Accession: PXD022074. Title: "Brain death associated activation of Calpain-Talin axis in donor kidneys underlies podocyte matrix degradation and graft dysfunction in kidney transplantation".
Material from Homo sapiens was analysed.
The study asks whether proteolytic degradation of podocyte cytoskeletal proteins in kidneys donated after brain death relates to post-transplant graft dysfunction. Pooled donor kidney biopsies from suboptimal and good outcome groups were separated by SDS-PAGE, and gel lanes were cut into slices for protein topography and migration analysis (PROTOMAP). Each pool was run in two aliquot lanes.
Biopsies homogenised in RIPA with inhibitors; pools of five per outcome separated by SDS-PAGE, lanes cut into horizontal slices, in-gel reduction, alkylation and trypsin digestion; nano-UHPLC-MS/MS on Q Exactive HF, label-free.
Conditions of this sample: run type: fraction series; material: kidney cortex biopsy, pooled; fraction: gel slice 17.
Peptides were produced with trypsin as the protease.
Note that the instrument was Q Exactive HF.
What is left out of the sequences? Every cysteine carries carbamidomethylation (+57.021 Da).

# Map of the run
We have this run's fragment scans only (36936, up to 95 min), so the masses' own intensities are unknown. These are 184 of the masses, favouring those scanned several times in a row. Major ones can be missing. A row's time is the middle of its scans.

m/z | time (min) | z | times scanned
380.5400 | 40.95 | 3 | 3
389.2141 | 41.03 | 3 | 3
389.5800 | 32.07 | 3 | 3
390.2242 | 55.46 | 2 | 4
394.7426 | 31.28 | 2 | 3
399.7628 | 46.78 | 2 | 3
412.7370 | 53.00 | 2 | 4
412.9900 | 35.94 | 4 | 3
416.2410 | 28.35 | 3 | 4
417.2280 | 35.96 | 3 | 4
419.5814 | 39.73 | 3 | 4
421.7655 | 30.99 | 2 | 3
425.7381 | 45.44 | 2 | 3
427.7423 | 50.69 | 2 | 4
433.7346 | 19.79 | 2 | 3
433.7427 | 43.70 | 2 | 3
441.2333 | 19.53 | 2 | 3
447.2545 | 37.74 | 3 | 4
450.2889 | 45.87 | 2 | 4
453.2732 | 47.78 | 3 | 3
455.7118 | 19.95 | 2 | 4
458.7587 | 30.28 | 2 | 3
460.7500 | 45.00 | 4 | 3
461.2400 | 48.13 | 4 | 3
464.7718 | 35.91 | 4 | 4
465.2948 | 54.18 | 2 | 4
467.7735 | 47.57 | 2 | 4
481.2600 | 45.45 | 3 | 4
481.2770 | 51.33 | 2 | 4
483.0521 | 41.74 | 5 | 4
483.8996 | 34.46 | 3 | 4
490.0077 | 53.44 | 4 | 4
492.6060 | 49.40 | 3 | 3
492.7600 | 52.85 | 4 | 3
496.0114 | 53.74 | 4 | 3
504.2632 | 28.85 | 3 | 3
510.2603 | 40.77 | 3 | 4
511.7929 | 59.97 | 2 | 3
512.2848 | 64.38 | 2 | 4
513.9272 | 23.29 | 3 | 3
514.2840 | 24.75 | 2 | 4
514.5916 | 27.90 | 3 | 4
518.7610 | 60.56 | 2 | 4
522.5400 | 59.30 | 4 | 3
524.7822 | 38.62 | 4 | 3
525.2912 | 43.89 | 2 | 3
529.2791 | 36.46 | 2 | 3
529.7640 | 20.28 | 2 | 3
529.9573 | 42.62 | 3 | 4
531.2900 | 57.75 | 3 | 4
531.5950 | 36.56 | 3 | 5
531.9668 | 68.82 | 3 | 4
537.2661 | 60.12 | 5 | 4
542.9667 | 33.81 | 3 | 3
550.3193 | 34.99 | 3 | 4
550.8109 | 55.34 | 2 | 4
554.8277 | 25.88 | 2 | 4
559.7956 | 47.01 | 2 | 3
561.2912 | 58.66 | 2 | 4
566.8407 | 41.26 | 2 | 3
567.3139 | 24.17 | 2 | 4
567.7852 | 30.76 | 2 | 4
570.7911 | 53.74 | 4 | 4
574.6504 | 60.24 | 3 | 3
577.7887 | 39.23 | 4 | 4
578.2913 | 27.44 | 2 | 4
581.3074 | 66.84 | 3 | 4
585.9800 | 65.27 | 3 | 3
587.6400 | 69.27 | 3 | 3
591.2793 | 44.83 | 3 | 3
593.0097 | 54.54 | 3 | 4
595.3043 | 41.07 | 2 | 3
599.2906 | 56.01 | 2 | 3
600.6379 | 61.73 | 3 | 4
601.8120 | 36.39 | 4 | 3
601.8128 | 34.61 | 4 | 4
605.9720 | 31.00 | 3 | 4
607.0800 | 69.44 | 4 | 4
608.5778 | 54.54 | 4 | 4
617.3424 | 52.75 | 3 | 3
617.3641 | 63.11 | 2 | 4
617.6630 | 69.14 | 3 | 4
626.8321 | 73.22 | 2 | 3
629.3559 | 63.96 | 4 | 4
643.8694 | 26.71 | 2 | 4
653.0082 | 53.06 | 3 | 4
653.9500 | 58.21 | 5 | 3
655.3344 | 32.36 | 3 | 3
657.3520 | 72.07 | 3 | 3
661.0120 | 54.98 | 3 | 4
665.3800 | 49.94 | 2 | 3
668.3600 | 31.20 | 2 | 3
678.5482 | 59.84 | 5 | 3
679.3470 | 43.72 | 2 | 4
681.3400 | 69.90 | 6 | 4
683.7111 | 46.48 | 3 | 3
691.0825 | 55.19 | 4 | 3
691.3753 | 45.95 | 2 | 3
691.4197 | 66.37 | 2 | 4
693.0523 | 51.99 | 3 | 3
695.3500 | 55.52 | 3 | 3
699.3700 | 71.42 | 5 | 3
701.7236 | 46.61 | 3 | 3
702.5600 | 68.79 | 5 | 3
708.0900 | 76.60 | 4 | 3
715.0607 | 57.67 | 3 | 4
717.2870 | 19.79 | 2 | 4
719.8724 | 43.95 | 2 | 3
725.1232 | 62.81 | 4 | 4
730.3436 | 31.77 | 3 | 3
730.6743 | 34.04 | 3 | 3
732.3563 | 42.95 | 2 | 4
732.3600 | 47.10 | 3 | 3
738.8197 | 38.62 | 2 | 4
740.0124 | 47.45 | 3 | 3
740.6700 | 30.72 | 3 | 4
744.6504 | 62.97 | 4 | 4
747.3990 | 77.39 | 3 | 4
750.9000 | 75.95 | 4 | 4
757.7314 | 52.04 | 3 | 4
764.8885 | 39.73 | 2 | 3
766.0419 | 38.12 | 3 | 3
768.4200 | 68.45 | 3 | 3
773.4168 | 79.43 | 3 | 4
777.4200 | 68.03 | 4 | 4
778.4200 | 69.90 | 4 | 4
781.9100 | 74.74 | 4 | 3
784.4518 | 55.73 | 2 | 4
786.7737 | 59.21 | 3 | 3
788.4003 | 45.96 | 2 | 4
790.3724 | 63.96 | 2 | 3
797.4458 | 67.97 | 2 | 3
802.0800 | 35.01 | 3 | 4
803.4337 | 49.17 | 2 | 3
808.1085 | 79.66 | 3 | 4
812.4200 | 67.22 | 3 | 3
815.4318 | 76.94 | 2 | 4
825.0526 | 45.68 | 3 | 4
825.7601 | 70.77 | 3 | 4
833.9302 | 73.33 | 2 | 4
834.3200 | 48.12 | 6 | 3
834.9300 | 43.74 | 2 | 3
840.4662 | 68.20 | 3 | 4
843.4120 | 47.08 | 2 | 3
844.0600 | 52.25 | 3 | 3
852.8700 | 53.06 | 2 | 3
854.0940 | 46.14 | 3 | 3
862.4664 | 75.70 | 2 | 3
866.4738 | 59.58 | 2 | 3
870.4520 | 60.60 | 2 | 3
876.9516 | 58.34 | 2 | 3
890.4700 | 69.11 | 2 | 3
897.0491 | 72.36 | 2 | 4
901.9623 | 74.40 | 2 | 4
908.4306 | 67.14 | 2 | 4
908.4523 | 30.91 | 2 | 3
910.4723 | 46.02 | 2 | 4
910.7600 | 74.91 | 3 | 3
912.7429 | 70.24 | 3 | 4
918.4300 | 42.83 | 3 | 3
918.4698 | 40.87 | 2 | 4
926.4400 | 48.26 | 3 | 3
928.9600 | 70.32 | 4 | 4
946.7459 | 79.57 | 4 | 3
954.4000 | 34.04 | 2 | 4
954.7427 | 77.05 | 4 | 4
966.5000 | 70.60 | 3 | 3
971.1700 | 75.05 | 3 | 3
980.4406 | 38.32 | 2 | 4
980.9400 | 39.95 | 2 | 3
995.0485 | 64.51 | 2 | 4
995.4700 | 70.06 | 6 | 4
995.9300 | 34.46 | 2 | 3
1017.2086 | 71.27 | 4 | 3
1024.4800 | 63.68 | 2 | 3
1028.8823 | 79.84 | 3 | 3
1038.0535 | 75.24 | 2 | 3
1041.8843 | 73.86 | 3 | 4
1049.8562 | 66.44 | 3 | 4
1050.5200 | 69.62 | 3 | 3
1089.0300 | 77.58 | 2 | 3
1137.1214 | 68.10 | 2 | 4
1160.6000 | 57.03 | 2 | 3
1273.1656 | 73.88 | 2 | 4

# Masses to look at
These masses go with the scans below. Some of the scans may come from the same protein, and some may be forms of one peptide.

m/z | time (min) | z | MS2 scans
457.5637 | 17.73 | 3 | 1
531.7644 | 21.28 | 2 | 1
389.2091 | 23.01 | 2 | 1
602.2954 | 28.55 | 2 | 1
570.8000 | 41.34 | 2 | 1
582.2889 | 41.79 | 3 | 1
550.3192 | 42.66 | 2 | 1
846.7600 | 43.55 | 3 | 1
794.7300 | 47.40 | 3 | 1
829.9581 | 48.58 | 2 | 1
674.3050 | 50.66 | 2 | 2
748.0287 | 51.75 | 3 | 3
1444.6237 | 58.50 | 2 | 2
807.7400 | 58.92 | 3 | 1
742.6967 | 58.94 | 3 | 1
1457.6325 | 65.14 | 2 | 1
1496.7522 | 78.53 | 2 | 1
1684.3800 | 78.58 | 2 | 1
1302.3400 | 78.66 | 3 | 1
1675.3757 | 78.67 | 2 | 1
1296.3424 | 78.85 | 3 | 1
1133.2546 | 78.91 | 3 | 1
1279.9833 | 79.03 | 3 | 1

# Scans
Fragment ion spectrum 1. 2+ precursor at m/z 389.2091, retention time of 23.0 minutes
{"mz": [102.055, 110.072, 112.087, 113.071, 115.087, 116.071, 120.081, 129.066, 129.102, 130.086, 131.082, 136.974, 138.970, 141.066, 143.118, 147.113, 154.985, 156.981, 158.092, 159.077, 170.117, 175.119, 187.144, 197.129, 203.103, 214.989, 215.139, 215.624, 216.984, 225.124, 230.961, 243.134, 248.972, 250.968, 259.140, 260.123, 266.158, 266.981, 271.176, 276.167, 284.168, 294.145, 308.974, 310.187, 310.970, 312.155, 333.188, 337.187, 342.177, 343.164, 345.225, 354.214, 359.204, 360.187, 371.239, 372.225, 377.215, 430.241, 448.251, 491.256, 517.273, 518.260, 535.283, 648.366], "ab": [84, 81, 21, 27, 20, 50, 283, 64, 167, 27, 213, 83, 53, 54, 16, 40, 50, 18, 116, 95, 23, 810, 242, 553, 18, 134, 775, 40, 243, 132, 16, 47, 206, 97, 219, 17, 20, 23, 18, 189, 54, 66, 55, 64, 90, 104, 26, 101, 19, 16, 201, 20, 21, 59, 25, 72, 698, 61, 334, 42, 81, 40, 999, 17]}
Ranking:
1) ELSATTR (confidence 0.99)
From: Solute carrier family 35 member F6 (SLC35F6, Q8N357)
Ion assignments: 535.28 is y5, 175.12 is y1, 215.14 is a2, 377.22 is y3, 448.25 is y4, 259.14 is y2-NH3, 131.08 is internal SA-CO, 276.17 is y2, 225.12 is b2-H2O, 158.09 is y1-NH3, 312.16 is b3-H2O, 159.08 is internal SA, 102.06 is a1, 517.27 is y5-H2O, 430.24 is y4-H2O, 360.19 is y3-NH3, 141.07 is internal SA-H2O, 243.13 is b2, 215.62 is y4-H2O^2, 518.26 is y5-NH3, 359.20 is y3-H2O, 112.09 is Imm-R-NH3, 203.10 is internal TT, 648.37 is y6, 260.12 is internal SAT

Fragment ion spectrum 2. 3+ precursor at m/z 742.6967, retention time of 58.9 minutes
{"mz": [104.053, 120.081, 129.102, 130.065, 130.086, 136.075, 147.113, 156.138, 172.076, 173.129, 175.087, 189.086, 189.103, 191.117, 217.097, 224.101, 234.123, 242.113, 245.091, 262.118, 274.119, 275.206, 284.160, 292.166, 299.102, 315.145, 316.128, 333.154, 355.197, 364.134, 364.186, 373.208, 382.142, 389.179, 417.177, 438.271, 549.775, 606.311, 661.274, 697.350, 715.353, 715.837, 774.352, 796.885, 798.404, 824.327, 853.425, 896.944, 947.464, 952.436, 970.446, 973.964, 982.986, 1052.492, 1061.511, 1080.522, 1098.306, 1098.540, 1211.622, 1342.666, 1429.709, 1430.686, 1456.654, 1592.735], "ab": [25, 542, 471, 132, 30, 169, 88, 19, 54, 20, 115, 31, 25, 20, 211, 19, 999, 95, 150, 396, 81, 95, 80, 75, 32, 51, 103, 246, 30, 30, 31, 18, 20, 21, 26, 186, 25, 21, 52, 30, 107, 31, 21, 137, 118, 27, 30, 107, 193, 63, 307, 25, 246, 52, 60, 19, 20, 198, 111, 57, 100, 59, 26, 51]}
Ranking:
1) NFATSLYSMIKGDTSGDYKK (confidence 0.99)
From: Annexin A5 (ANXA5, P08758)
Ion assignments: 234.12 is a2, 120.08 is Imm-F, 129.10 is y1-H2O, 262.12 is b2, 970.45 is y9, 333.15 is b3, 982.99 is y18^2, 1098.54 is y10, 947.46 is y17^2, 438.27 is y3, 136.08 is Imm-Y, 245.09 is b2-NH3, 796.89 is y14^2, 798.40 is y7, 1211.62 is y11, 715.35 is y13^2, 896.94 is y16^2, 316.13 is b3-NH3, 1429.71 is y13, 275.21 is y2, 147.11 is y1, 292.17 is internal YK, 952.44 is y9-H2O, 1342.67 is y12, 315.15 is b3-H2O, 189.09 is internal TS, 364.19 is internal SLY, 364.13 is internal YSM-H2O, 697.35 is y6, 130.09 is y1-NH3, 853.43 is y15^2, 417.18 is b4-NH3, 549.78 is y10^2, 104.05 is Imm-M, 606.31 is y11^2, 382.14 is internal YSM, 1080.52 is y10-H2O, 373.21 is internal ATSL

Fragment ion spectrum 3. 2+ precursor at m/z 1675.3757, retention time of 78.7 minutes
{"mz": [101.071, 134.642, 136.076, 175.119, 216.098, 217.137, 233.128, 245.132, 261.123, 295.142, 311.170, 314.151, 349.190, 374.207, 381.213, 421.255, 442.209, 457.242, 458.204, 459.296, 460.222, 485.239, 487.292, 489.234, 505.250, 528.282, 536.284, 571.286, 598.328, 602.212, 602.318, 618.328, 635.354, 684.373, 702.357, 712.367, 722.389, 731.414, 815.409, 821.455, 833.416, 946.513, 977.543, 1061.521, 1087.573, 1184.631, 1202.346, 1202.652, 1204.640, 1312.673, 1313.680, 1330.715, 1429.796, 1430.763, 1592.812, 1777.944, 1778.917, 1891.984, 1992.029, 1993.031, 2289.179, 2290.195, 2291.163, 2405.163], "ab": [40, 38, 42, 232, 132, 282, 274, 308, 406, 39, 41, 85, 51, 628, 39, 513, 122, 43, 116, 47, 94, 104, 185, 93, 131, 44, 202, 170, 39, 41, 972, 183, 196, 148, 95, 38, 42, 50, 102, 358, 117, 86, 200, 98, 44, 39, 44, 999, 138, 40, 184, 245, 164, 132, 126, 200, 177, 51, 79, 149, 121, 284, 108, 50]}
Ranking:
1) MLSQPYLLDPSITLGQYVQPQGVSVVDFVR (confidence 0.99)
From: Elongation factor Ts, mitochondrial (TSFM, P43897)
Ion assignments: 1202.65 is y11, 602.32 is internal PYLLD, 374.21 is internal PYL, 421.26 is y3, 261.12 is internal PY, 821.46 is y7, 245.13 is b2, 2290.20 is y21 M+1, 217.14 is a2, 233.13 is internal PY-CO, 1330.72 is y12, 175.12 is y1, 536.28 is y4, 977.54 is y9, 1777.94 is y16, 635.35 is y5, 487.29 is internal PYLL, 1313.68 is y12-NH3, 618.33 is y5-NH3, 1429.80 is y13, 1993.03 is y18 M+1, 216.10 is internal SQ, 1592.81 is y14, 442.21 is b4-H2O, 2289.18 is y21, 833.42 is b7, 815.41 is b7-H2O, 1061.52 is b9, 460.22 is b4, 946.51 is b8, 314.15 is b3-H2O, 1992.03 is y18, 1087.57 is y10-H2O, 136.08 is Imm-Y, 101.07 is Imm-Q, 1184.63 is y11-H2O

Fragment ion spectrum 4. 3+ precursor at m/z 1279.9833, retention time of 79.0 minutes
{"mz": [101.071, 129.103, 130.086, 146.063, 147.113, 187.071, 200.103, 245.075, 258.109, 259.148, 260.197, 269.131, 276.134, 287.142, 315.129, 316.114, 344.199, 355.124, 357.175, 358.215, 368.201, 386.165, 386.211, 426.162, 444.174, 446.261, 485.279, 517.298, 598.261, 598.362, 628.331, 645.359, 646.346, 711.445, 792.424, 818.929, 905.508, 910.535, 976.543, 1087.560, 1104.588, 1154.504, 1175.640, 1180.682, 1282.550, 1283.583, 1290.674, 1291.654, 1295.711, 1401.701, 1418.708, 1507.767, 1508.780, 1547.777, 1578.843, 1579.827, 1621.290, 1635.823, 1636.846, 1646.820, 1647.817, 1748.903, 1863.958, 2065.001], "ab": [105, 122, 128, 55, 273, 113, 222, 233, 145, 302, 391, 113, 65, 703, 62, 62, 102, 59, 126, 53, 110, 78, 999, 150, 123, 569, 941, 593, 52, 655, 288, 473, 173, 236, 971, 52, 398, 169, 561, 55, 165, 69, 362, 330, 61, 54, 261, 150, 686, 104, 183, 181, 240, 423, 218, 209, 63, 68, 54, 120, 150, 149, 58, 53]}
Ranking:
1) [+42.0106]-MLVVLLQANRDPDAGIDEAQVEQDAQALFQAGELK (confidence 0.65)
2) something unlisted (confidence 0.35)
From: Annexin A5 (ANXA5, P08758), if the peptide is right
Ion assignments: 386.21 is b3, 792.42 is y7, 485.28 is b4, 287.14 is b2, 1295.71 is b11, 598.36 is b5, 517.30 is y5, 446.26 is y4, 976.54 is y9, 645.36 is y6, 1547.78 is y14, 905.51 is y8, 260.20 is y2, 1175.64 is y11, 1180.68 is b10, 259.15 is y5^2, 628.33 is y6-NH3, 147.11 is y1, 1290.67 is y12, 711.45 is b6, 245.08 is internal DE, 200.10 is internal QA, 1578.84 is b14, 1418.71 is y13, 910.54 is b8, 1104.59 is y10, 1647.82 is y15 M+1, 258.11 is internal EQ, 130.09 is y1-NH3, 357.18 is internal QVE, 444.17 is internal DEAQ, 129.10 is y1-H2O, 1646.82 is y15, 269.13 is b2-H2O, 187.07 is internal DA, 368.20 is b3-H2O, 101.07 is Imm-Q, 1401.70 is y13-NH3, 386.17 is internal DAQA, 276.13 is internal FQ, 316.11 is internal DEA, 315.13 is internal QDA, 1863.96 is b17, 146.06 is a1, 1087.56 is y10-NH3, 358.22 is a3

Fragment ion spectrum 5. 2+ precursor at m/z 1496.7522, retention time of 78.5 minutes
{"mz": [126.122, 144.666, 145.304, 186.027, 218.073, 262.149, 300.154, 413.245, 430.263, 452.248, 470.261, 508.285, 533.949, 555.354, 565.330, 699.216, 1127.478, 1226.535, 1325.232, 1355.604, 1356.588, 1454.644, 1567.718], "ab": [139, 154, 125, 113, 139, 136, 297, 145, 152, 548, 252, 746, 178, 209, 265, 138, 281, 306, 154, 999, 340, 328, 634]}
Ranking:
1) EGLIGLLQEGNTTVLVEVNCETDFVSR (confidence 0.90)
From: Elongation factor Ts, mitochondrial (TSFM, P43897)
Ion assignments: 1355.60 is y11, 508.29 is y4, 1567.72 is y13, 452.25 is b5-H2O, 1454.64 is y12, 1226.54 is y10, 300.15 is b3, 1127.48 is y9, 565.33 is b6-H2O, 470.26 is b5, 413.25 is b4, 262.15 is y2

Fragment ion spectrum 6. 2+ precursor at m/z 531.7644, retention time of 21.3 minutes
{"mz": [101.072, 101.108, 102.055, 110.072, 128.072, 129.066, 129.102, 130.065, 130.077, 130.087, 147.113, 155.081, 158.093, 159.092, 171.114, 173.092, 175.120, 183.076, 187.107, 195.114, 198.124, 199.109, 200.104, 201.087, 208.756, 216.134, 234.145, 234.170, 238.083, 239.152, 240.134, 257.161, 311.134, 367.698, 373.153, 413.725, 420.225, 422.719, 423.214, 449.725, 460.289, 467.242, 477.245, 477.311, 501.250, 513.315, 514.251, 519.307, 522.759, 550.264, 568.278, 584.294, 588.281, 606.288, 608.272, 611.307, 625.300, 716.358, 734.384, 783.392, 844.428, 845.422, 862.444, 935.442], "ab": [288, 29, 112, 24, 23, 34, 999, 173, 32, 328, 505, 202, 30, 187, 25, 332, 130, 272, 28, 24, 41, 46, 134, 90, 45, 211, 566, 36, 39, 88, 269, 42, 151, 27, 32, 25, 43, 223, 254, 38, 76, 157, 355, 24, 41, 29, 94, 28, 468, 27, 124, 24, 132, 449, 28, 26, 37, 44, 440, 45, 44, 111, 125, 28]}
Ranking:
1) EAQKEGWSK (confidence 0.99)
From: Elongation factor Ts, mitochondrial (TSFM, P43897)
Ion assignments: 129.10 is y1-H2O, 234.15 is y2, 147.11 is y1, 522.76 is prec-H2O^2, 606.29 is y5, 734.38 is y6, 477.25 is y4, 173.09 is a2, 130.09 is y1-NH3, 101.07 is Imm-Q, 183.08 is b2-H2O, 423.21 is y7-NH3^2, 422.72 is y7-H2O^2, 216.13 is y2-H2O, 159.09 is Imm-W, 467.24 is y8^2, 311.13 is b3-H2O, 200.10 is internal AQ, 588.28 is y5-H2O, 862.44 is y7, 568.28 is b5-H2O, 102.06 is a1, 845.42 is y7-NH3, 201.09 is b2, 844.43 is y7-H2O, 420.23 is y3, 257.16 is internal QK, 625.30 is b6-H2O, 373.15 is internal EGW, 101.11 is Imm-K, 367.70 is y6^2

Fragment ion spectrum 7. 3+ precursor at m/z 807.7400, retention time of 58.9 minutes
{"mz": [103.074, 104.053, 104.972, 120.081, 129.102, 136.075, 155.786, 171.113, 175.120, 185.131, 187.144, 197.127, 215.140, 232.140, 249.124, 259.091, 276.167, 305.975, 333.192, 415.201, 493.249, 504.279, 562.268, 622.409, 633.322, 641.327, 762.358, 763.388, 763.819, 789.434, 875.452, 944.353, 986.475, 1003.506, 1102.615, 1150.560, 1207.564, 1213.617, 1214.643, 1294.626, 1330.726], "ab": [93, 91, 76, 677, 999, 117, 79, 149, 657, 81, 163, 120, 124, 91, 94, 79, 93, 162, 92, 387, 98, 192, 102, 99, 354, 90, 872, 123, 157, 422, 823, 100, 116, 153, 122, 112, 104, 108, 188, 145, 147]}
Ranking:
1) KVFDKYMTISGFQIEETIDR at M+1 (confidence 0.90)
From: Annexin A5 (ANXA5, P08758)
Ion assignments: 762.36 is y6, 875.45 is y7, 120.08 is Imm-F, 175.12 is y1, 633.32 is y5, 504.28 is y4, 187.14 is internal TI-CO, 1003.51 is y8, 1294.63 is y11, 215.14 is internal TI, 197.13 is internal TI-H2O, 136.08 is Imm-Y, 986.48 is y8-NH3, 1150.56 is y9, 1213.62 is b10, 493.25 is y8-H2O^2, 104.05 is Imm-M, 259.09 is internal EE

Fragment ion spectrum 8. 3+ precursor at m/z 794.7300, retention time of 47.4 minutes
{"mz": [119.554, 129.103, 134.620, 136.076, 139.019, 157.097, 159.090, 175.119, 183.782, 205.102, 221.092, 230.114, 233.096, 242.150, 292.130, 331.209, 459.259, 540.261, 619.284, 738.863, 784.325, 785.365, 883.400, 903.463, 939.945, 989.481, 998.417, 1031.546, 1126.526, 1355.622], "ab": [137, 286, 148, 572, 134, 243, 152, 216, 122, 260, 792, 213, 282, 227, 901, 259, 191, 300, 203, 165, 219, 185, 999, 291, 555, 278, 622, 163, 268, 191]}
Ranking:
1) YGALVICETSEQKTNLEDVGR (confidence 0.90)
From: Elongation factor Ts, mitochondrial (TSFM, P43897)
Ion assignments: 883.40 is y15^2, 292.13 is b3, 221.09 is b2, 136.08 is Imm-Y, 939.95 is y16^2, 903.46 is y8, 129.10 is internal VG-CO, 989.48 is y17^2, 331.21 is y3, 157.10 is internal VG, 242.15 is internal GAL, 175.12 is y1, 738.86 is y13^2, 1031.55 is y9

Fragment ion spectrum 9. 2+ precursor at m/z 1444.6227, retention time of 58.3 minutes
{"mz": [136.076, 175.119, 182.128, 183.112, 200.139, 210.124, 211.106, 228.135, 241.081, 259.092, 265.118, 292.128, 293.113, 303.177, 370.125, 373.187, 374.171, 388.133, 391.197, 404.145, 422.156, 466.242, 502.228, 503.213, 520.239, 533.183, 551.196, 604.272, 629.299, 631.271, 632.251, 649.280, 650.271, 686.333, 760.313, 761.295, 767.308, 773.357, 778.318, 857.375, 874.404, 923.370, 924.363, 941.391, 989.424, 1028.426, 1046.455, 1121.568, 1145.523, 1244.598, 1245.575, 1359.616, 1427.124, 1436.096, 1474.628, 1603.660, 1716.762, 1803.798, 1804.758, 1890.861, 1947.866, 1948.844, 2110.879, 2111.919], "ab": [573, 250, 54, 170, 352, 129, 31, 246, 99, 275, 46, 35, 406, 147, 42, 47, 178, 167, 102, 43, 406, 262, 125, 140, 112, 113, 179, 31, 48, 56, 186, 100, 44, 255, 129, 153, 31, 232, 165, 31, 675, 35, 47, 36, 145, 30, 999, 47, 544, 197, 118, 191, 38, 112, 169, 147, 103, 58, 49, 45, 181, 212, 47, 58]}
Ranking:
1) QVYEEEYGSSLEDDVVGDTSGYYQR (confidence 0.99)
From: Annexin A5 (ANXA5, P08758)
Ion assignments: 1046.46 is y9, 874.40 is y7, 136.08 is Imm-Y, 1145.52 is y10, 293.11 is internal YE, 422.16 is internal YEE, 200.14 is a2, 259.09 is internal EE, 466.24 is y3, 686.33 is y5, 175.12 is y1, 228.14 is b2, 773.36 is y6, 1244.60 is y11, 1359.62 is y12, 632.25 is b5-NH3, 1947.87 is y18, 551.20 is internal YEEE, 374.17 is b3-NH3, 1474.63 is y13, 388.13 is internal EEE, 778.32 is b6, 761.30 is b6-NH3, 1603.66 is y14, 303.18 is y2, 989.42 is y8, 503.21 is b4-NH3, 210.12 is b2-H2O, 760.31 is b6-H2O, 502.23 is b4-H2O, 520.24 is b4, 1436.10 is prec-NH3^2, 1716.76 is y15, 391.20 is b3, 649.28 is b5, 241.08 is internal EE-H2O, 1803.80 is y16, 631.27 is b5-H2O, 629.30 is y4, 373.19 is b3-H2O, 2110.88 is y19, 924.36 is b7-NH3, 265.12 is internal YE-CO, 1890.86 is y17, 404.15 is internal YEE-H2O, 370.13 is internal EEE-H2O, 941.39 is b7, 292.13 is internal YQ, 923.37 is b7-H2O, 211.11 is b2-NH3, 857.38 is y7-NH3, 1028.43 is y9-H2O

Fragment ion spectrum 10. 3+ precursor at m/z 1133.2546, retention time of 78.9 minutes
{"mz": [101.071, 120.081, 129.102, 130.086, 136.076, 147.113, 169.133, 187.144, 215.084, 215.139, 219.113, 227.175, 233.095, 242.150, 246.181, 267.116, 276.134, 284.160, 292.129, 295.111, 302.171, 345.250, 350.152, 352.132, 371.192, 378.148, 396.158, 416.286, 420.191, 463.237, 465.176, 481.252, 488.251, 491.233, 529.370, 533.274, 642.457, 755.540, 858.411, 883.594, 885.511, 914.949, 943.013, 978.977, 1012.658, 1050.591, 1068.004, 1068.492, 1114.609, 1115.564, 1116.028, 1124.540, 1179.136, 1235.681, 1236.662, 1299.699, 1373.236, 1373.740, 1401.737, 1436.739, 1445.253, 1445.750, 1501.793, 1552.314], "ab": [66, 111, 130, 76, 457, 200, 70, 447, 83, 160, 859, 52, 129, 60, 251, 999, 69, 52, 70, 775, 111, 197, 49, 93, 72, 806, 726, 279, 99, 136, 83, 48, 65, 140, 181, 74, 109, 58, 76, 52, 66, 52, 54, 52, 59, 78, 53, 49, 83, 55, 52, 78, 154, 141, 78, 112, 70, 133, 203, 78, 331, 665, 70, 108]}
Ranking:
1) YMTISGFQIEETIDRETSGNLEQLLLAVVK (confidence 0.99)
From: Annexin A5 (ANXA5, P08758)
Ion assignments: 267.12 is a2, 378.15 is b3-H2O, 295.11 is b2, 396.16 is b3, 1445.75 is y26^2 M+1, 136.08 is Imm-Y, 187.14 is internal TI-CO, 1445.25 is y26^2, 416.29 is y4, 246.18 is y2, 1401.74 is y25^2, 147.11 is y1, 345.25 is y3, 529.37 is y5, 215.14 is internal TI, 1179.14 is y21^2, 1235.68 is y22^2, 491.23 is b4-H2O, 1373.74 is y24^2 M+1, 129.10 is y1-H2O, 233.10 is internal MT, 1299.70 is y23^2, 120.08 is Imm-F, 302.17 is internal TIS, 642.46 is y6, 1552.31 is y28^2, 420.19 is internal SGFQ, 215.08 is internal MT-H2O, 1114.61 is y20^2, 1436.74 is y26-NH3^2, 130.09 is y1-NH3, 371.19 is internal QIE, 292.13 is internal SGF, 1373.24 is y24^2, 1501.79 is y27^2, 276.13 is internal FQ, 101.07 is Imm-Q, 885.51 is y16^2, 242.15 is internal QI, 755.54 is y7, 943.01 is y17^2, 227.18 is internal LL, 284.16 is internal TIS-H2O, 883.59 is y8

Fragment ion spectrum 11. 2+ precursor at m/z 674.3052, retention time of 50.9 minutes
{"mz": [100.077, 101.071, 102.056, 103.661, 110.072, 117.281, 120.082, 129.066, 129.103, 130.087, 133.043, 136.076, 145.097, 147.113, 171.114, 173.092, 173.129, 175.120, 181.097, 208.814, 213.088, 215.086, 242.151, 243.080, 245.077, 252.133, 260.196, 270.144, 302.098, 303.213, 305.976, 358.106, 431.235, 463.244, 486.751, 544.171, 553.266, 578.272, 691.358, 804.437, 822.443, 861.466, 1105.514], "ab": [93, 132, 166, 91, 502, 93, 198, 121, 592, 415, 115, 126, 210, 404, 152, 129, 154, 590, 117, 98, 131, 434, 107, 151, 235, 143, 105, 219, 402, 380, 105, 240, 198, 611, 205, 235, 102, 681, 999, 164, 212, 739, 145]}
Ranking: no peptide assigned

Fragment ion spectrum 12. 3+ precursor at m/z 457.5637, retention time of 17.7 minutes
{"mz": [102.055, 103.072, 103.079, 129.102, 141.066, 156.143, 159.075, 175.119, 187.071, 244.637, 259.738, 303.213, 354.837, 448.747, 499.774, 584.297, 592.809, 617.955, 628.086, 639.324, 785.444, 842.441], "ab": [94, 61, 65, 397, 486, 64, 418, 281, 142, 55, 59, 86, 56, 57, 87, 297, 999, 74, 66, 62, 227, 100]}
Ranking:
1) GEGERPAQNEKR (confidence 0.90)
From: Heterogeneous nuclear ribonucleoprotein M (HNRNPM, P52272)
Ion assignments: 592.81 is y10^2, 159.08 is a2, 584.30 is y10-NH3^2, 175.12 is y1, 187.07 is b2, 842.44 is y7, 102.06 is Imm-E, 499.77 is y8^2, 303.21 is y2

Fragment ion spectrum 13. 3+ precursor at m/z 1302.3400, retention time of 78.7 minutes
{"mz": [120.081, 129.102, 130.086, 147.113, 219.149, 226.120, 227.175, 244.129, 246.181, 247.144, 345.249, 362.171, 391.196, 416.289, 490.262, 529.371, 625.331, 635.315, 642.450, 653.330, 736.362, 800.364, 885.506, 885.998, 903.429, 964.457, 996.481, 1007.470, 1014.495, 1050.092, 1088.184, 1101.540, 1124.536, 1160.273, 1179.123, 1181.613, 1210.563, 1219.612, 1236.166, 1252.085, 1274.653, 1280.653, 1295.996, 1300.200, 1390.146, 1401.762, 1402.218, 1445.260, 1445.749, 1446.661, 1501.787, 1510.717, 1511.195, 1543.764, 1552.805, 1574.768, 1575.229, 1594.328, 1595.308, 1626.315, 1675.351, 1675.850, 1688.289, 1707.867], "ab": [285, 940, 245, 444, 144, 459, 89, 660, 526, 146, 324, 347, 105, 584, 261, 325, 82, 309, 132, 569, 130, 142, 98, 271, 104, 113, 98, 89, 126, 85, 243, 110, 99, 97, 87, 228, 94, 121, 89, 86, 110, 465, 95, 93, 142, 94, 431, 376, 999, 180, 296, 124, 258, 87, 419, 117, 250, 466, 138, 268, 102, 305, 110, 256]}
Ranking:
1) VFDKYM[+15.9949]TISGFQIEETIDRETSGN[+0.9840]LEQLLLAVVK at M+1 (confidence 0.50)
2) VFDKYM[+15.9949]TISGFQ[+0.9840]IEETIDRETSGNLEQLLLAVVK at M+1 (confidence 0.35)
From: Annexin A5 (ANXA5, P08758)
Ion assignments (best match): 1445.75 is y26^2, 129.10 is y1-H2O, 244.13 is internal DK, 416.29 is y4, 653.33 is b5, 246.18 is y2, 1594.33 is y29-CH4SO^2, 147.11 is y1, 1402.22 is y25^2, 1552.81 is y28^2, 362.17 is b3, 529.37 is y5, 345.25 is y3, 635.32 is b5-H2O, 120.08 is Imm-F, 886.00 is y16^2, 1626.32 is y29^2, 490.26 is b4, 1511.20 is b26^2, 1707.87 is y30^2, 1575.23 is b27^2, 130.09 is y1-NH3, 1181.61 is y31^3, 1446.66 is b25^2, 247.14 is b2, 219.15 is a2, 800.36 is b6, 1390.15 is b24^2, 642.45 is y6, 736.36 is b6-CH4SO, 1014.50 is b8, 1101.54 is b9, 1688.29 is b29^2, 391.20 is internal FDK, 996.48 is b8-H2O, 1296.00 is prec-H2O^3, 1300.20 is y23^2, 1236.17 is y22^2, 227.18 is internal LL, 1252.09 is b21-NH3^2, 625.33 is a5

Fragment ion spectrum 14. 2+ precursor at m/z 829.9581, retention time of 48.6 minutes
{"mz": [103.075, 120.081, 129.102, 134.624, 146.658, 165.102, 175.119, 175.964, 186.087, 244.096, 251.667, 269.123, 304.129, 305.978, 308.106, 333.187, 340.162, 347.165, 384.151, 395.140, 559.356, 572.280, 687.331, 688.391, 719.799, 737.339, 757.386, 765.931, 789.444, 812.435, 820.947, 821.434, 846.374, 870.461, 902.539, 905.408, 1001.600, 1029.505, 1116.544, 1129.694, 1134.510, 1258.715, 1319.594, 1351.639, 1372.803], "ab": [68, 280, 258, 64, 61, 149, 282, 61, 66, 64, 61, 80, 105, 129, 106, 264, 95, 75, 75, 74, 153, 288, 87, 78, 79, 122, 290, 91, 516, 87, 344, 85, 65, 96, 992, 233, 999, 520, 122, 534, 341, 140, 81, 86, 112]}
Ranking:
1) GAGTNEKVLTEIIASR (confidence 0.99)
From: Annexin A5 (ANXA5, P08758)
Ion assignments: 1001.60 is y9, 902.54 is y8, 1129.69 is y10, 789.44 is y7, 820.95 is prec-H2O^2, 757.39 is b8, 175.12 is y1, 333.19 is y3, 559.36 is y5, 1258.72 is y11, 1372.80 is y12, 870.46 is b9, 765.93 is y14^2, 821.43 is prec-NH3^2, 269.12 is b4-H2O, 688.39 is y6, 384.15 is b5-NH3, 186.09 is b3

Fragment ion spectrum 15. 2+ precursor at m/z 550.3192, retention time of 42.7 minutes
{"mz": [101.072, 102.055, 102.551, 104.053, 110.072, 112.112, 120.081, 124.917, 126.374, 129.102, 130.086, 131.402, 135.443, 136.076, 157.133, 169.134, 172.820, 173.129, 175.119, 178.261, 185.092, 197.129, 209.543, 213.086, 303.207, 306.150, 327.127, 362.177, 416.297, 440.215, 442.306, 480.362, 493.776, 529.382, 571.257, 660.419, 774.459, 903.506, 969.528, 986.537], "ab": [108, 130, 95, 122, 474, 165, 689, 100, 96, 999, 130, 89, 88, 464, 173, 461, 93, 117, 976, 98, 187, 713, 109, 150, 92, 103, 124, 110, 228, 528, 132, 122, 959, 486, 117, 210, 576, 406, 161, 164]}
Ranking: no confident match

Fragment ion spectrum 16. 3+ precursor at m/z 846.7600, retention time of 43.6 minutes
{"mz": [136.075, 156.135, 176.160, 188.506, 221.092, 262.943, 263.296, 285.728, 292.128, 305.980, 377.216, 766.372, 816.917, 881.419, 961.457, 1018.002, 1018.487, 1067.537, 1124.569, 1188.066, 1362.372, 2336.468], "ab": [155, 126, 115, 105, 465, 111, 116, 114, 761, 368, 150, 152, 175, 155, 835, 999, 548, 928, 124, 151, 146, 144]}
Compared with scan 8, the neutral mass is about 156.09 Da heavier. Shared peaks include scan 8's b2 and b3. Shifted by that mass, divided by the ion's charge: scan 8's y13^2 to 816.92 (y14^2 here), y15^2 to 961.46 (y16^2 here), y16^2 to 1018.00 (y17^2 here), y17^2 to 1067.54 (y18^2 here).
Ranking:
1) YGALVICETSEQKTNLEDVGRR (confidence 0.90)
From: Elongation factor Ts, mitochondrial (TSFM, P43897)
Ion assignments: 1018.00 is y17^2, 1067.54 is y18^2, 961.46 is y16^2, 292.13 is b3, 221.09 is b2, 816.92 is y14^2, 136.08 is Imm-Y

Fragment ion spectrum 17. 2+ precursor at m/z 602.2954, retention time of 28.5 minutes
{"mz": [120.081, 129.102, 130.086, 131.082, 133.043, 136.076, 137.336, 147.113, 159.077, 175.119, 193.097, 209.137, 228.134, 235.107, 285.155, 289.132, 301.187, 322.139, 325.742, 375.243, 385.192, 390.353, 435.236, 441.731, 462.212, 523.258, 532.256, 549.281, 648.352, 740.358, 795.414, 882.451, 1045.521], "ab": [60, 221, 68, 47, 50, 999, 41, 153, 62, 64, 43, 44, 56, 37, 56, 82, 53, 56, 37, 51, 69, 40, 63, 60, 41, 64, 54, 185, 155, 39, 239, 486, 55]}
Ranking:
1) TGYSFVNCKK (confidence 0.99)
From: Elongation factor Ts, mitochondrial (TSFM, P43897)
Ion assignments: 136.08 is Imm-Y, 882.45 is y7, 795.41 is y6, 129.10 is y1-H2O, 549.28 is y4, 648.35 is y5, 147.11 is y1, 289.13 is internal CK, 130.09 is y1-NH3, 523.26 is y8^2, 435.24 is y3, 159.08 is b2, 120.08 is Imm-F, 441.73 is y7^2, 322.14 is b3, 1045.52 is y8, 532.26 is y4-NH3, 133.04 is Imm-C(cam), 131.08 is a2, 235.11 is internal SF

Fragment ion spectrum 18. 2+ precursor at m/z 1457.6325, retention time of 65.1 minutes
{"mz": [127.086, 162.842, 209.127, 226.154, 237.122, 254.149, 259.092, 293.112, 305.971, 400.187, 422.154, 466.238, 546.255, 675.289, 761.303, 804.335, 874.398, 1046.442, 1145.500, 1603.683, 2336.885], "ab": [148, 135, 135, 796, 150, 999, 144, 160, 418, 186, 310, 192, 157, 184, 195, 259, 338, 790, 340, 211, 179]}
Ranking:
1) [+26.0157]-QVYEEEYGSSLEDDVVGDTSGYYQR (confidence 0.40)
2) something unlisted (confidence 0.60)
From: Annexin A5 (ANXA5, P08758), if the peptide is right
Ion assignments: 254.15 is b2, 226.15 is a2, 1046.44 is y9, 1145.50 is y10, 874.40 is y7, 422.15 is internal YEE, 804.34 is b6, 1603.68 is y14, 466.24 is y3, 400.19 is b3-NH3, 675.29 is b5, 293.11 is internal YE, 546.26 is b4, 237.12 is b2-NH3, 127.09 is a1, 259.09 is internal EE

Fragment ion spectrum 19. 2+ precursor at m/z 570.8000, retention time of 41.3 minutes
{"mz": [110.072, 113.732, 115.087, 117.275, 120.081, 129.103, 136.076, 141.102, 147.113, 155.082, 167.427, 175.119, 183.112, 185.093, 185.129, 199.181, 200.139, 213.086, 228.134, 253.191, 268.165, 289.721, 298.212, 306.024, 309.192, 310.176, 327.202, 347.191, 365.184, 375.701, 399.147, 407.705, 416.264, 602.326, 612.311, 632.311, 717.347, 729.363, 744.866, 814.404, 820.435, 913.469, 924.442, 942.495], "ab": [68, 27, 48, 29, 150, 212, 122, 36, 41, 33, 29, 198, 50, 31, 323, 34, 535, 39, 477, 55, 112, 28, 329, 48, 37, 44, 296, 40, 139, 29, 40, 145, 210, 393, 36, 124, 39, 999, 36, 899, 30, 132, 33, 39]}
Ranking:
1) NLVPDADIQR (confidence 0.90)
From: Phytanoyl-CoA dioxygenase, peroxisomal (PHYH, O14832)
Ion assignments: 814.40 is y7, 200.14 is a2, 228.13 is b2, 602.33 is y5, 327.20 is b3, 416.26 is y3, 175.12 is y1, 407.71 is y7^2, 913.47 is y8, 310.18 is b3-NH3, 213.09 is internal PD, 717.35 is y6, 309.19 is b3-H2O, 185.09 is internal PD-CO

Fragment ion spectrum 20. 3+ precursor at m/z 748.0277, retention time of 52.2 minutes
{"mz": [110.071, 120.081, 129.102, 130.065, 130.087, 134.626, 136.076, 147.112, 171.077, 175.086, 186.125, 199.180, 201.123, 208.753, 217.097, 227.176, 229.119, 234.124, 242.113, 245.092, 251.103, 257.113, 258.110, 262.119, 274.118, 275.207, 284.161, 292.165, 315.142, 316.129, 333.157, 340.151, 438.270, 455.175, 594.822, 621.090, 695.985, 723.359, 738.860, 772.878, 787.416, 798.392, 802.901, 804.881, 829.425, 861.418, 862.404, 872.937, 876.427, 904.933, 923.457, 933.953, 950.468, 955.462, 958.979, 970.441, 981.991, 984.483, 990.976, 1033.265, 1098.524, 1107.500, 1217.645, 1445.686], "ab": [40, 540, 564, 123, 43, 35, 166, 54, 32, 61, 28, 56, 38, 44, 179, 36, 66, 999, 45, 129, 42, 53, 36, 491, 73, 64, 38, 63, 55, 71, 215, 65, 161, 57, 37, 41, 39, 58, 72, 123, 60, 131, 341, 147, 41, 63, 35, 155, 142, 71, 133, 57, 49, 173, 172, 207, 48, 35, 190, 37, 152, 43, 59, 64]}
Against scan 2, this peptide measures about 15.99 Da heavier. Shared peaks include scan 2's b2, b3, y1, y2, y3, y7, y9 and y10. Moved by the same mass, divided by the ion's charge: that scan's y13 to 1445.69, y13^2 to 723.36, y14^2 to 804.88, y15^2 to 861.42, y16^2 to 904.93.
Ranking:
1) NFATSLYSM[+15.9949]IKGDTSGDYKK (confidence 0.99)
From: Annexin A5 (ANXA5, P08758)
Ion assignments: 234.12 is a2, 129.10 is y1-H2O, 120.08 is Imm-F, 262.12 is b2, 333.16 is b3, 970.44 is y9, 990.98 is y18^2, 955.46 is y17^2, 958.98 is y18-CH4SO^2, 136.08 is Imm-Y, 438.27 is y3, 872.94 is y16-CH4SO^2, 1098.52 is y10, 804.88 is y14^2, 923.46 is y17-CH4SO^2, 798.39 is y7, 245.09 is b2-NH3, 772.88 is y14-CH4SO^2, 904.93 is y16^2, 316.13 is b3-NH3, 1445.69 is y13, 275.21 is y2, 292.17 is internal YK, 861.42 is y15^2, 723.36 is y13^2, 315.14 is b3-H2O, 147.11 is y1, 981.99 is y18-H2O^2, 130.09 is y1-NH3, 251.10 is internal YS, 829.43 is y15-CH4SO^2, 201.12 is internal SL

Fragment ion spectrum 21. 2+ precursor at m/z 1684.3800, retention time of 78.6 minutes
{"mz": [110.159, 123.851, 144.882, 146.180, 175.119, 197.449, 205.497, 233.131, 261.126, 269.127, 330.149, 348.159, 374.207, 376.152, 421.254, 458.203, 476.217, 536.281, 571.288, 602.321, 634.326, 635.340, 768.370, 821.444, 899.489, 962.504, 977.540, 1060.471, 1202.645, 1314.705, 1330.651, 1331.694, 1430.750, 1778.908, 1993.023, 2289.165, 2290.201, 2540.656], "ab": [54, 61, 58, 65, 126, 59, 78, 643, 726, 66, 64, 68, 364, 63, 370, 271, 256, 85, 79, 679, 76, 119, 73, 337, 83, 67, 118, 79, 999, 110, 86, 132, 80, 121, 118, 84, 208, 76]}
Ranking:
1) M[+15.9949]LSQPYLLDPSITLGQYVQ[+0.9840]PQGVSVVDFVR at M+1 (confidence 0.90)
From: Elongation factor Ts, mitochondrial (TSFM, P43897)
Ion assignments: 1202.65 is y11, 261.13 is b2, 233.13 is a2, 421.25 is y3, 374.21 is internal PYL, 821.44 is y7, 458.20 is b4-H2O, 476.22 is b4, 2290.20 is y21, 1331.69 is y12, 175.12 is y1, 1778.91 is y16, 635.34 is y5, 977.54 is y9, 1993.02 is y18, 536.28 is y4, 1430.75 is y13, 348.16 is b3, 962.50 is b8, 330.15 is b3-H2O

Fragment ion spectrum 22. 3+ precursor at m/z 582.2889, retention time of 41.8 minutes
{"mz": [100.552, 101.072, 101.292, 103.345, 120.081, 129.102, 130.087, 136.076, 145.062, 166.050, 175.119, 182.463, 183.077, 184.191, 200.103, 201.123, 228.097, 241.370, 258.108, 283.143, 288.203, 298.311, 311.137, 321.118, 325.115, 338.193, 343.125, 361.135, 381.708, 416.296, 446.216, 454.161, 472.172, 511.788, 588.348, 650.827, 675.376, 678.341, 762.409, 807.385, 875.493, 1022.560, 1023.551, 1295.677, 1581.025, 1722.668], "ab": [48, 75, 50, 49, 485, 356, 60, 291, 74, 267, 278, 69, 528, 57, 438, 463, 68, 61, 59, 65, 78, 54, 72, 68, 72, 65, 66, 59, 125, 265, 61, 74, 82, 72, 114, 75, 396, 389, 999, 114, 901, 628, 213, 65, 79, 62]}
Ranking:
1) AQGSTDYFLSSGDKIR (confidence 0.99)
From: Phytanoyl-CoA dioxygenase domain-containing protein 1 (PHYHD1, Q5SRE7)
Ion assignments: 762.41 is y7, 875.49 is y8, 1022.56 is y9, 183.08 is b2-NH3, 120.08 is Imm-F, 201.12 is internal LS, 200.10 is b2, 675.38 is y6, 136.08 is Imm-Y, 175.12 is y1, 416.30 is y3, 381.71 is y7^2, 588.35 is y5, 288.20 is y2, 101.07 is Imm-Q, 650.83 is y11^2, 145.06 is internal GS, 511.79 is y9^2, 311.14 is internal YF, 283.14 is internal YF-CO, 338.19 is y6^2, 361.14 is internal GSTD

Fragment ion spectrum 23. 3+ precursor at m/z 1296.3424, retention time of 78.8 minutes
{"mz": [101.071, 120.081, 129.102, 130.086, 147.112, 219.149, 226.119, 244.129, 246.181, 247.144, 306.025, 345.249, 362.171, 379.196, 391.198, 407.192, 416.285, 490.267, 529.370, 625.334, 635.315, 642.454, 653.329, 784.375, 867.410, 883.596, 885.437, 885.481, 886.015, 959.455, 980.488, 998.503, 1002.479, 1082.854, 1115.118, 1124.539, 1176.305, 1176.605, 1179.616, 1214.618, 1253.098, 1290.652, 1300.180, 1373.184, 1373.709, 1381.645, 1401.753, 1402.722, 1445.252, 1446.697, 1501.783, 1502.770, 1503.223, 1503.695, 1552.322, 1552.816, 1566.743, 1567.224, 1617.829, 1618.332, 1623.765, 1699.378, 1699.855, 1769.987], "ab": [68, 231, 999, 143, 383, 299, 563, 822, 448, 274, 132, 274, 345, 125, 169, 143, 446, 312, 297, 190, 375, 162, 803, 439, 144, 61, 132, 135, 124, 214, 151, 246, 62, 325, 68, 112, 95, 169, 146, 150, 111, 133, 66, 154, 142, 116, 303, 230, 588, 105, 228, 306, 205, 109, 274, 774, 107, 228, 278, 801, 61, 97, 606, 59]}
Against scan 10, this peptide measures about 489.26 Da heavier. Shared peaks include that scan's y4, y5, y6, y8, y25^2, y26^2, y27^2 and y28^2. Moved by the same mass: scan 10's b2 to 784.38 (b6 here).
Ranking:
1) VFDKYMTISGFQIEETIDRETSGNLEQLLLAVVK (confidence 0.99)
From: Annexin A5 (ANXA5, P08758)
Ion assignments: 129.10 is y1-H2O, 244.13 is internal DK, 653.33 is b5, 1618.33 is y29^2 M+1, 1552.82 is y28^2 M+1, 1445.25 is y26^2, 246.18 is y2, 416.29 is y4, 784.38 is b6, 147.11 is y1, 635.32 is b5-H2O, 362.17 is b3, 490.27 is b4, 1401.75 is y25^2, 219.15 is a2, 529.37 is y5, 1617.83 is y29^2, 1552.32 is y28^2, 247.14 is b2, 345.25 is y3, 998.50 is b8, 120.08 is Imm-F, 1501.78 is y27^2, 625.33 is a5, 391.20 is internal FDK, 642.45 is y6, 980.49 is b8-H2O, 867.41 is b7-H2O, 130.09 is y1-NH3, 407.19 is internal DKY, 1290.65 is prec-NH3^3, 1381.65 is b24^2, 1124.54 is b10-H2O, 1566.74 is b27^2, 1699.38 is y30^2, 101.07 is Imm-Q, 883.60 is y8, 1769.99 is y16

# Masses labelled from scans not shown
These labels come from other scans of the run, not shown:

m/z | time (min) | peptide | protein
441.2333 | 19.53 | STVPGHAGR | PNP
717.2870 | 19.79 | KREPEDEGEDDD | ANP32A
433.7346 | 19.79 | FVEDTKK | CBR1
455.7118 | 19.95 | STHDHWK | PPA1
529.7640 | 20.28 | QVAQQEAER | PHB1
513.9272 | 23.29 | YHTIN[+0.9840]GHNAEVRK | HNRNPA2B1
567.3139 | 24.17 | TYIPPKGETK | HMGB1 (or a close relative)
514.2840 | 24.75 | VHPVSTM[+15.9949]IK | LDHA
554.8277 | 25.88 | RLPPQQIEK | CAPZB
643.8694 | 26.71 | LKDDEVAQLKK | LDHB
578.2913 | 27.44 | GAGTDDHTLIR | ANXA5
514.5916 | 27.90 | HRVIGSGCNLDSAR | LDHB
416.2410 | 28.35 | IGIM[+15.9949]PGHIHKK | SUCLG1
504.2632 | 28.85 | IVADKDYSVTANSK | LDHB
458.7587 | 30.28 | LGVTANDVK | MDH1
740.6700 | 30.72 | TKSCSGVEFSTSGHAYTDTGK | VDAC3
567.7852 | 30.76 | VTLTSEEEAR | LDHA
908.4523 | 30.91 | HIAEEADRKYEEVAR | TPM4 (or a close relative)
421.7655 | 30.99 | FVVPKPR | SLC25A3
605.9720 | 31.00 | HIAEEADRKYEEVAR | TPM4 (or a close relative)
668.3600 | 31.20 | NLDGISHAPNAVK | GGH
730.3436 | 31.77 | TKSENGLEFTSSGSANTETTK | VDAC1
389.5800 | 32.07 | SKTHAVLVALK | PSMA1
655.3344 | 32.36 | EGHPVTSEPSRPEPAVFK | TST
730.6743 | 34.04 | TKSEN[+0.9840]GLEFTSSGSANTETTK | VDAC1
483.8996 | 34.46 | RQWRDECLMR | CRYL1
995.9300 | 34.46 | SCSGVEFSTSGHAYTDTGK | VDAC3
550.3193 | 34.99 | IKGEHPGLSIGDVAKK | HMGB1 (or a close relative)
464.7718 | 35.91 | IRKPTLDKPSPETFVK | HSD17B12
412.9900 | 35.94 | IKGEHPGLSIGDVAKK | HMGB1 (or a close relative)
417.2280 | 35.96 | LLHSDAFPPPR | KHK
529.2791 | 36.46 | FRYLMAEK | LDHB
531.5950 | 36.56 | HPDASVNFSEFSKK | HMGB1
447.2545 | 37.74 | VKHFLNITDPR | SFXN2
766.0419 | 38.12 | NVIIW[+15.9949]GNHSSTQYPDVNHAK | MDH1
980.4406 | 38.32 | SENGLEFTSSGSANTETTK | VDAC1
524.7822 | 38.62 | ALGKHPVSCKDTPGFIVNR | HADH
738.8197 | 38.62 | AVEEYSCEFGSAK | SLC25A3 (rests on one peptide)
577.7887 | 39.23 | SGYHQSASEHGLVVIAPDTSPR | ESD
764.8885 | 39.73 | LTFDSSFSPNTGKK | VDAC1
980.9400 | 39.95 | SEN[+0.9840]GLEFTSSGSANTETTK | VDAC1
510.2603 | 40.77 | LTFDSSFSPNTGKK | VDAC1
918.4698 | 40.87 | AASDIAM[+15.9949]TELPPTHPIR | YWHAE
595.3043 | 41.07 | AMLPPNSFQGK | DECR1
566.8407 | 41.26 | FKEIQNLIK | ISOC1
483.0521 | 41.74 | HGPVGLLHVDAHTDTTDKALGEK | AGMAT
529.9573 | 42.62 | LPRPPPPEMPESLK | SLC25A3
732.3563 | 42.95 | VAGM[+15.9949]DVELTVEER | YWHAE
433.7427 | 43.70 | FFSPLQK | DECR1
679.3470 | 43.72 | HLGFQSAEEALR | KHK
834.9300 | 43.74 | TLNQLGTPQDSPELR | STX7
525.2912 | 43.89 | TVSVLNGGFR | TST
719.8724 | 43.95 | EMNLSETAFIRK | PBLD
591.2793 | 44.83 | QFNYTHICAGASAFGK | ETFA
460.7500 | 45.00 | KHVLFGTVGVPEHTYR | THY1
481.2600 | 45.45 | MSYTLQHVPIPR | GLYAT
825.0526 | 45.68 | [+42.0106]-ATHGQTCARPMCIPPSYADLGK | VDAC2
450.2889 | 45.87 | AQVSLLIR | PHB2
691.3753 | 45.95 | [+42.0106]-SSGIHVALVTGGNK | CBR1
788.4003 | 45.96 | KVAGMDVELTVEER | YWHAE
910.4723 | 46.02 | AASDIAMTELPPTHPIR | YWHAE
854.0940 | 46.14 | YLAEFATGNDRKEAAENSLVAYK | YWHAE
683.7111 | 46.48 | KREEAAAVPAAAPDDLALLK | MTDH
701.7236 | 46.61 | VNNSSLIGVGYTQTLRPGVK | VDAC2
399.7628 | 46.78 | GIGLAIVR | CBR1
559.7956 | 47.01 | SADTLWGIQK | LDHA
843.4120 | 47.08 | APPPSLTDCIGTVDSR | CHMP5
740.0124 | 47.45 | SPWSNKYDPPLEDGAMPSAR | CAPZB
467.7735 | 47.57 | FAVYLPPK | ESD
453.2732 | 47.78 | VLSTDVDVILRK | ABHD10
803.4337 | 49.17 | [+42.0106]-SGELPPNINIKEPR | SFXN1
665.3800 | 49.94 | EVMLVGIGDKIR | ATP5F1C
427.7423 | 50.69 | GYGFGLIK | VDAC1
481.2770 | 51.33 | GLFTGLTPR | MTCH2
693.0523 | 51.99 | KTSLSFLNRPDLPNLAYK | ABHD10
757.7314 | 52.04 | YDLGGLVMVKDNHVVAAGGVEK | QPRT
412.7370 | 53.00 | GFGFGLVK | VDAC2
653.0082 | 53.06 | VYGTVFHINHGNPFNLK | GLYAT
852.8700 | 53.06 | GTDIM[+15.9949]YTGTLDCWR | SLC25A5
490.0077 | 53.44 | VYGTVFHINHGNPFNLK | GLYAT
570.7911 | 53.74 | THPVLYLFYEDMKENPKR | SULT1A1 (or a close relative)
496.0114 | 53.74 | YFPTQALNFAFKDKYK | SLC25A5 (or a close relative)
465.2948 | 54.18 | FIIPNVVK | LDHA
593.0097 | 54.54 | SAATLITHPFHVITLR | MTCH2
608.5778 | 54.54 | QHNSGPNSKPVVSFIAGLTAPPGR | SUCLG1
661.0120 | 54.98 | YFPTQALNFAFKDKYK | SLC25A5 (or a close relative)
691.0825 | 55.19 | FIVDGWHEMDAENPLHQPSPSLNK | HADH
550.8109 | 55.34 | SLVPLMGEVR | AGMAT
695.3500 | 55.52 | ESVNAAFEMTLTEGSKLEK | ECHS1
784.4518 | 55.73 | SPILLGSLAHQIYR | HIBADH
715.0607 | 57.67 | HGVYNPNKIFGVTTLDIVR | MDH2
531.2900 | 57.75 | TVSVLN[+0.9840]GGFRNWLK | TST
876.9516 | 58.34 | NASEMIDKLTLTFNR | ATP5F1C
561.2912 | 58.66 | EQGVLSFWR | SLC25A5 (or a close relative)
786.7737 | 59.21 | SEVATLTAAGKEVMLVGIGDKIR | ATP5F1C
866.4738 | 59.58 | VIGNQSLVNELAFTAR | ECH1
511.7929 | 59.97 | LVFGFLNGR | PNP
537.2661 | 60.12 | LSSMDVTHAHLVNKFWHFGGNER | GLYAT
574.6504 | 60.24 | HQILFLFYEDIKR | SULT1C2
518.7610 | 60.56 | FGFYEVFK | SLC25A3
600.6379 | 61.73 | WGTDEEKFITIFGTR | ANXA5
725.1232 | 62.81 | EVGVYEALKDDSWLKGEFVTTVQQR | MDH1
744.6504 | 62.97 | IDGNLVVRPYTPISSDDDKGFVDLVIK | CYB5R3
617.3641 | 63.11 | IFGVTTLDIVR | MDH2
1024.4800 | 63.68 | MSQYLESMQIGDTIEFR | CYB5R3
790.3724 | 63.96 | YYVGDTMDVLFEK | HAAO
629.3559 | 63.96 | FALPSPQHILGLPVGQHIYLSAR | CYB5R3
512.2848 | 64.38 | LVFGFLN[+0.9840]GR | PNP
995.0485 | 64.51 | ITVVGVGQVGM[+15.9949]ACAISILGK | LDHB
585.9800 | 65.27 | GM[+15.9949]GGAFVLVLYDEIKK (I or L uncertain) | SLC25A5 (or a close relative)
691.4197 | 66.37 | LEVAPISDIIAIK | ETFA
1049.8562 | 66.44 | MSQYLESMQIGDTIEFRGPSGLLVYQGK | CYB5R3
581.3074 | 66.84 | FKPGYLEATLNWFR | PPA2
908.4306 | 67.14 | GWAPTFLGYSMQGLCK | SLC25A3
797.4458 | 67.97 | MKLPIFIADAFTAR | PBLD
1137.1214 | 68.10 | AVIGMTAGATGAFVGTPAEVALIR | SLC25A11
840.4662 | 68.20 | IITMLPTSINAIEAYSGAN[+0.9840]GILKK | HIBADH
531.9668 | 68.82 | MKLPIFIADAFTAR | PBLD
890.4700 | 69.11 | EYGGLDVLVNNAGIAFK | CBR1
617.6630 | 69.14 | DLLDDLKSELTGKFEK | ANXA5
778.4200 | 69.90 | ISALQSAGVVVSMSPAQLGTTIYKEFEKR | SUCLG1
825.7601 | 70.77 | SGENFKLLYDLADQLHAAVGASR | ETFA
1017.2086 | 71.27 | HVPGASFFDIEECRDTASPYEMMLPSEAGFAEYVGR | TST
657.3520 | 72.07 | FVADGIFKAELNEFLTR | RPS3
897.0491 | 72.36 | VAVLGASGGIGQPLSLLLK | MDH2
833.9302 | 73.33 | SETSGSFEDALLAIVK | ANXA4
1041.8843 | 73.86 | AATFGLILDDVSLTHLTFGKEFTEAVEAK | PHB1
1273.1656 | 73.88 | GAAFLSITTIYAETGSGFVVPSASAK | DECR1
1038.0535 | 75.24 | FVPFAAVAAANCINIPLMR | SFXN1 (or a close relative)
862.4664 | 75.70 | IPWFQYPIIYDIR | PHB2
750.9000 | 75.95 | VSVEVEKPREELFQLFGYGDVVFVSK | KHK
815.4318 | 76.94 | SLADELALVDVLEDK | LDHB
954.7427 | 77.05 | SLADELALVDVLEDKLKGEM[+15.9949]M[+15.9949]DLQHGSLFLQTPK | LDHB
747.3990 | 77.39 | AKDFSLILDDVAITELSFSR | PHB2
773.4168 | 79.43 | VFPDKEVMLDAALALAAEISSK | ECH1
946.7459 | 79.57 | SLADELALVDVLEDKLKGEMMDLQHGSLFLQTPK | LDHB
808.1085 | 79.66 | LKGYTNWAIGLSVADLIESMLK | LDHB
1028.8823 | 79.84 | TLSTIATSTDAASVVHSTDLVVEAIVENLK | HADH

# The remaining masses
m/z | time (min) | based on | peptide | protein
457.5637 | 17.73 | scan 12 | GEGERPAQNEKR | HNRNPM
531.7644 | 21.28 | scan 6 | EAQKEGWSK | TSFM
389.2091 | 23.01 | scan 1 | ELSATTR | SLC35F6
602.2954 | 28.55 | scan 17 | TGYSFVNCKK | TSFM
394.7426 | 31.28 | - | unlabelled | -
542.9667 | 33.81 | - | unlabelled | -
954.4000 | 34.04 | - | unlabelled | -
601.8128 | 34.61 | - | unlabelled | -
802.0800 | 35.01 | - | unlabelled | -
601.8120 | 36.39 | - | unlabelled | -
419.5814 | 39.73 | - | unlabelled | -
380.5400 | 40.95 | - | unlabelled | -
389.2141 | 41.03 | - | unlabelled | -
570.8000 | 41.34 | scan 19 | NLVPDADIQR | PHYH
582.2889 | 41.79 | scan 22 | AQGSTDYFLSSGDKIR | PHYHD1
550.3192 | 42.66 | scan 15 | unlabelled | -
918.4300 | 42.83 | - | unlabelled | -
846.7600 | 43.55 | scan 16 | YGALVICETSEQKTNLEDVGRR | TSFM
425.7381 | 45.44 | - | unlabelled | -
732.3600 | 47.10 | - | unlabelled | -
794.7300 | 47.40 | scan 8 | YGALVICETSEQKTNLEDVGR | TSFM
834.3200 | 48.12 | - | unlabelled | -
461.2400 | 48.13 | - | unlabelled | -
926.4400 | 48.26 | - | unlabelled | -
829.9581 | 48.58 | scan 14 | GAGTNEKVLTEIIASR | ANXA5
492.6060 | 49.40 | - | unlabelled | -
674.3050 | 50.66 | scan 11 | unlabelled | -
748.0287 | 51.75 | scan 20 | NFATSLYSM[+15.9949]IKGDTSGDYKK | ANXA5
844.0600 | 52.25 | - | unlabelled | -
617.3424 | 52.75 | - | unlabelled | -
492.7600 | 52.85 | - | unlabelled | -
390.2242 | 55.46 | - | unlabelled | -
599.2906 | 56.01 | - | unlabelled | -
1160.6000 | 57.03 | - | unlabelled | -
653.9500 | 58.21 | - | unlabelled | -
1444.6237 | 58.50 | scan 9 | QVYEEEYGSSLEDDVVGDTSGYYQR | ANXA5
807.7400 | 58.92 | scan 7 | KVFDKYMTISGFQIEETIDR at M+1 | ANXA5
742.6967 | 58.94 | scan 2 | NFATSLYSMIKGDTSGDYKK | ANXA5
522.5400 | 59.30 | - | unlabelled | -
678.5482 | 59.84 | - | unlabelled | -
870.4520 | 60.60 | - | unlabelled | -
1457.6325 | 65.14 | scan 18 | [+26.0157]-QVYEEEYGSSLEDDVVGDTSGYYQR (only a guess) | ANXA5, if the peptide is right
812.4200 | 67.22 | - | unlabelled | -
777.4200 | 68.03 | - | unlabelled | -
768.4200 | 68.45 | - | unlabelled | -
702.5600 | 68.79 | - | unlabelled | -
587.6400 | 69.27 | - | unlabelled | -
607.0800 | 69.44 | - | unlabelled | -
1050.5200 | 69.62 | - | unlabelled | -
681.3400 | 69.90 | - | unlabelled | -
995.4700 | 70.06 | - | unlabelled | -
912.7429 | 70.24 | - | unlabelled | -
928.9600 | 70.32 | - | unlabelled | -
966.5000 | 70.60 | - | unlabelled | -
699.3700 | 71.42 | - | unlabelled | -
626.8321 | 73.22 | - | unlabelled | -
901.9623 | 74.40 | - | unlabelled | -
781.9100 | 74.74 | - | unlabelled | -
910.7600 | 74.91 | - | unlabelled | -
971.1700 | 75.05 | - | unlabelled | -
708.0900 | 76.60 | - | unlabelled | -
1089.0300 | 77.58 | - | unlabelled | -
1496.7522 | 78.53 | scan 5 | EGLIGLLQEGNTTVLVEVNCETDFVSR | TSFM
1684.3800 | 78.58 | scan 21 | M[+15.9949]LSQPYLLDPSITLGQYVQ[+0.9840]PQGVSVVDFVR at M+1 | TSFM
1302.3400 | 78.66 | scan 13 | VFDKYM[+15.9949]TISGFQIEETIDRETSGN[+0.9840]LEQLLLAVVK at M+1 (uncertain) | ANXA5
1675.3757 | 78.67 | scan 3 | MLSQPYLLDPSITLGQYVQPQGVSVVDFVR | TSFM
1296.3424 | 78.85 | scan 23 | VFDKYMTISGFQIEETIDRETSGNLEQLLLAVVK | ANXA5
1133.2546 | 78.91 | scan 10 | YMTISGFQIEETIDRETSGNLEQLLLAVVK | ANXA5
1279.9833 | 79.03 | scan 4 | [+42.0106]-MLVVLLQANRDPDAGIDEAQVEQDAQALFQAGELK (uncertain) | ANXA5, if the peptide is right

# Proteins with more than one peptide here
- Scans 2, 7, 9, 10, 13, 14, 20 and 23: 6 peptides of Annexin A5 (ANXA5, P08758). These scans cover residues 102-117, 127-151, 208-242 and 291-310 of its 320 residues. Scans 4 and 18 may belong here too.
- Scans 3, 5, 6, 8, 16, 17 and 21: 6 peptides of Elongation factor Ts, mitochondrial (TSFM, P43897). These scans cover residues 57-66, 85-93, 104-130, 234-255 and 283-312 of its 325 residues.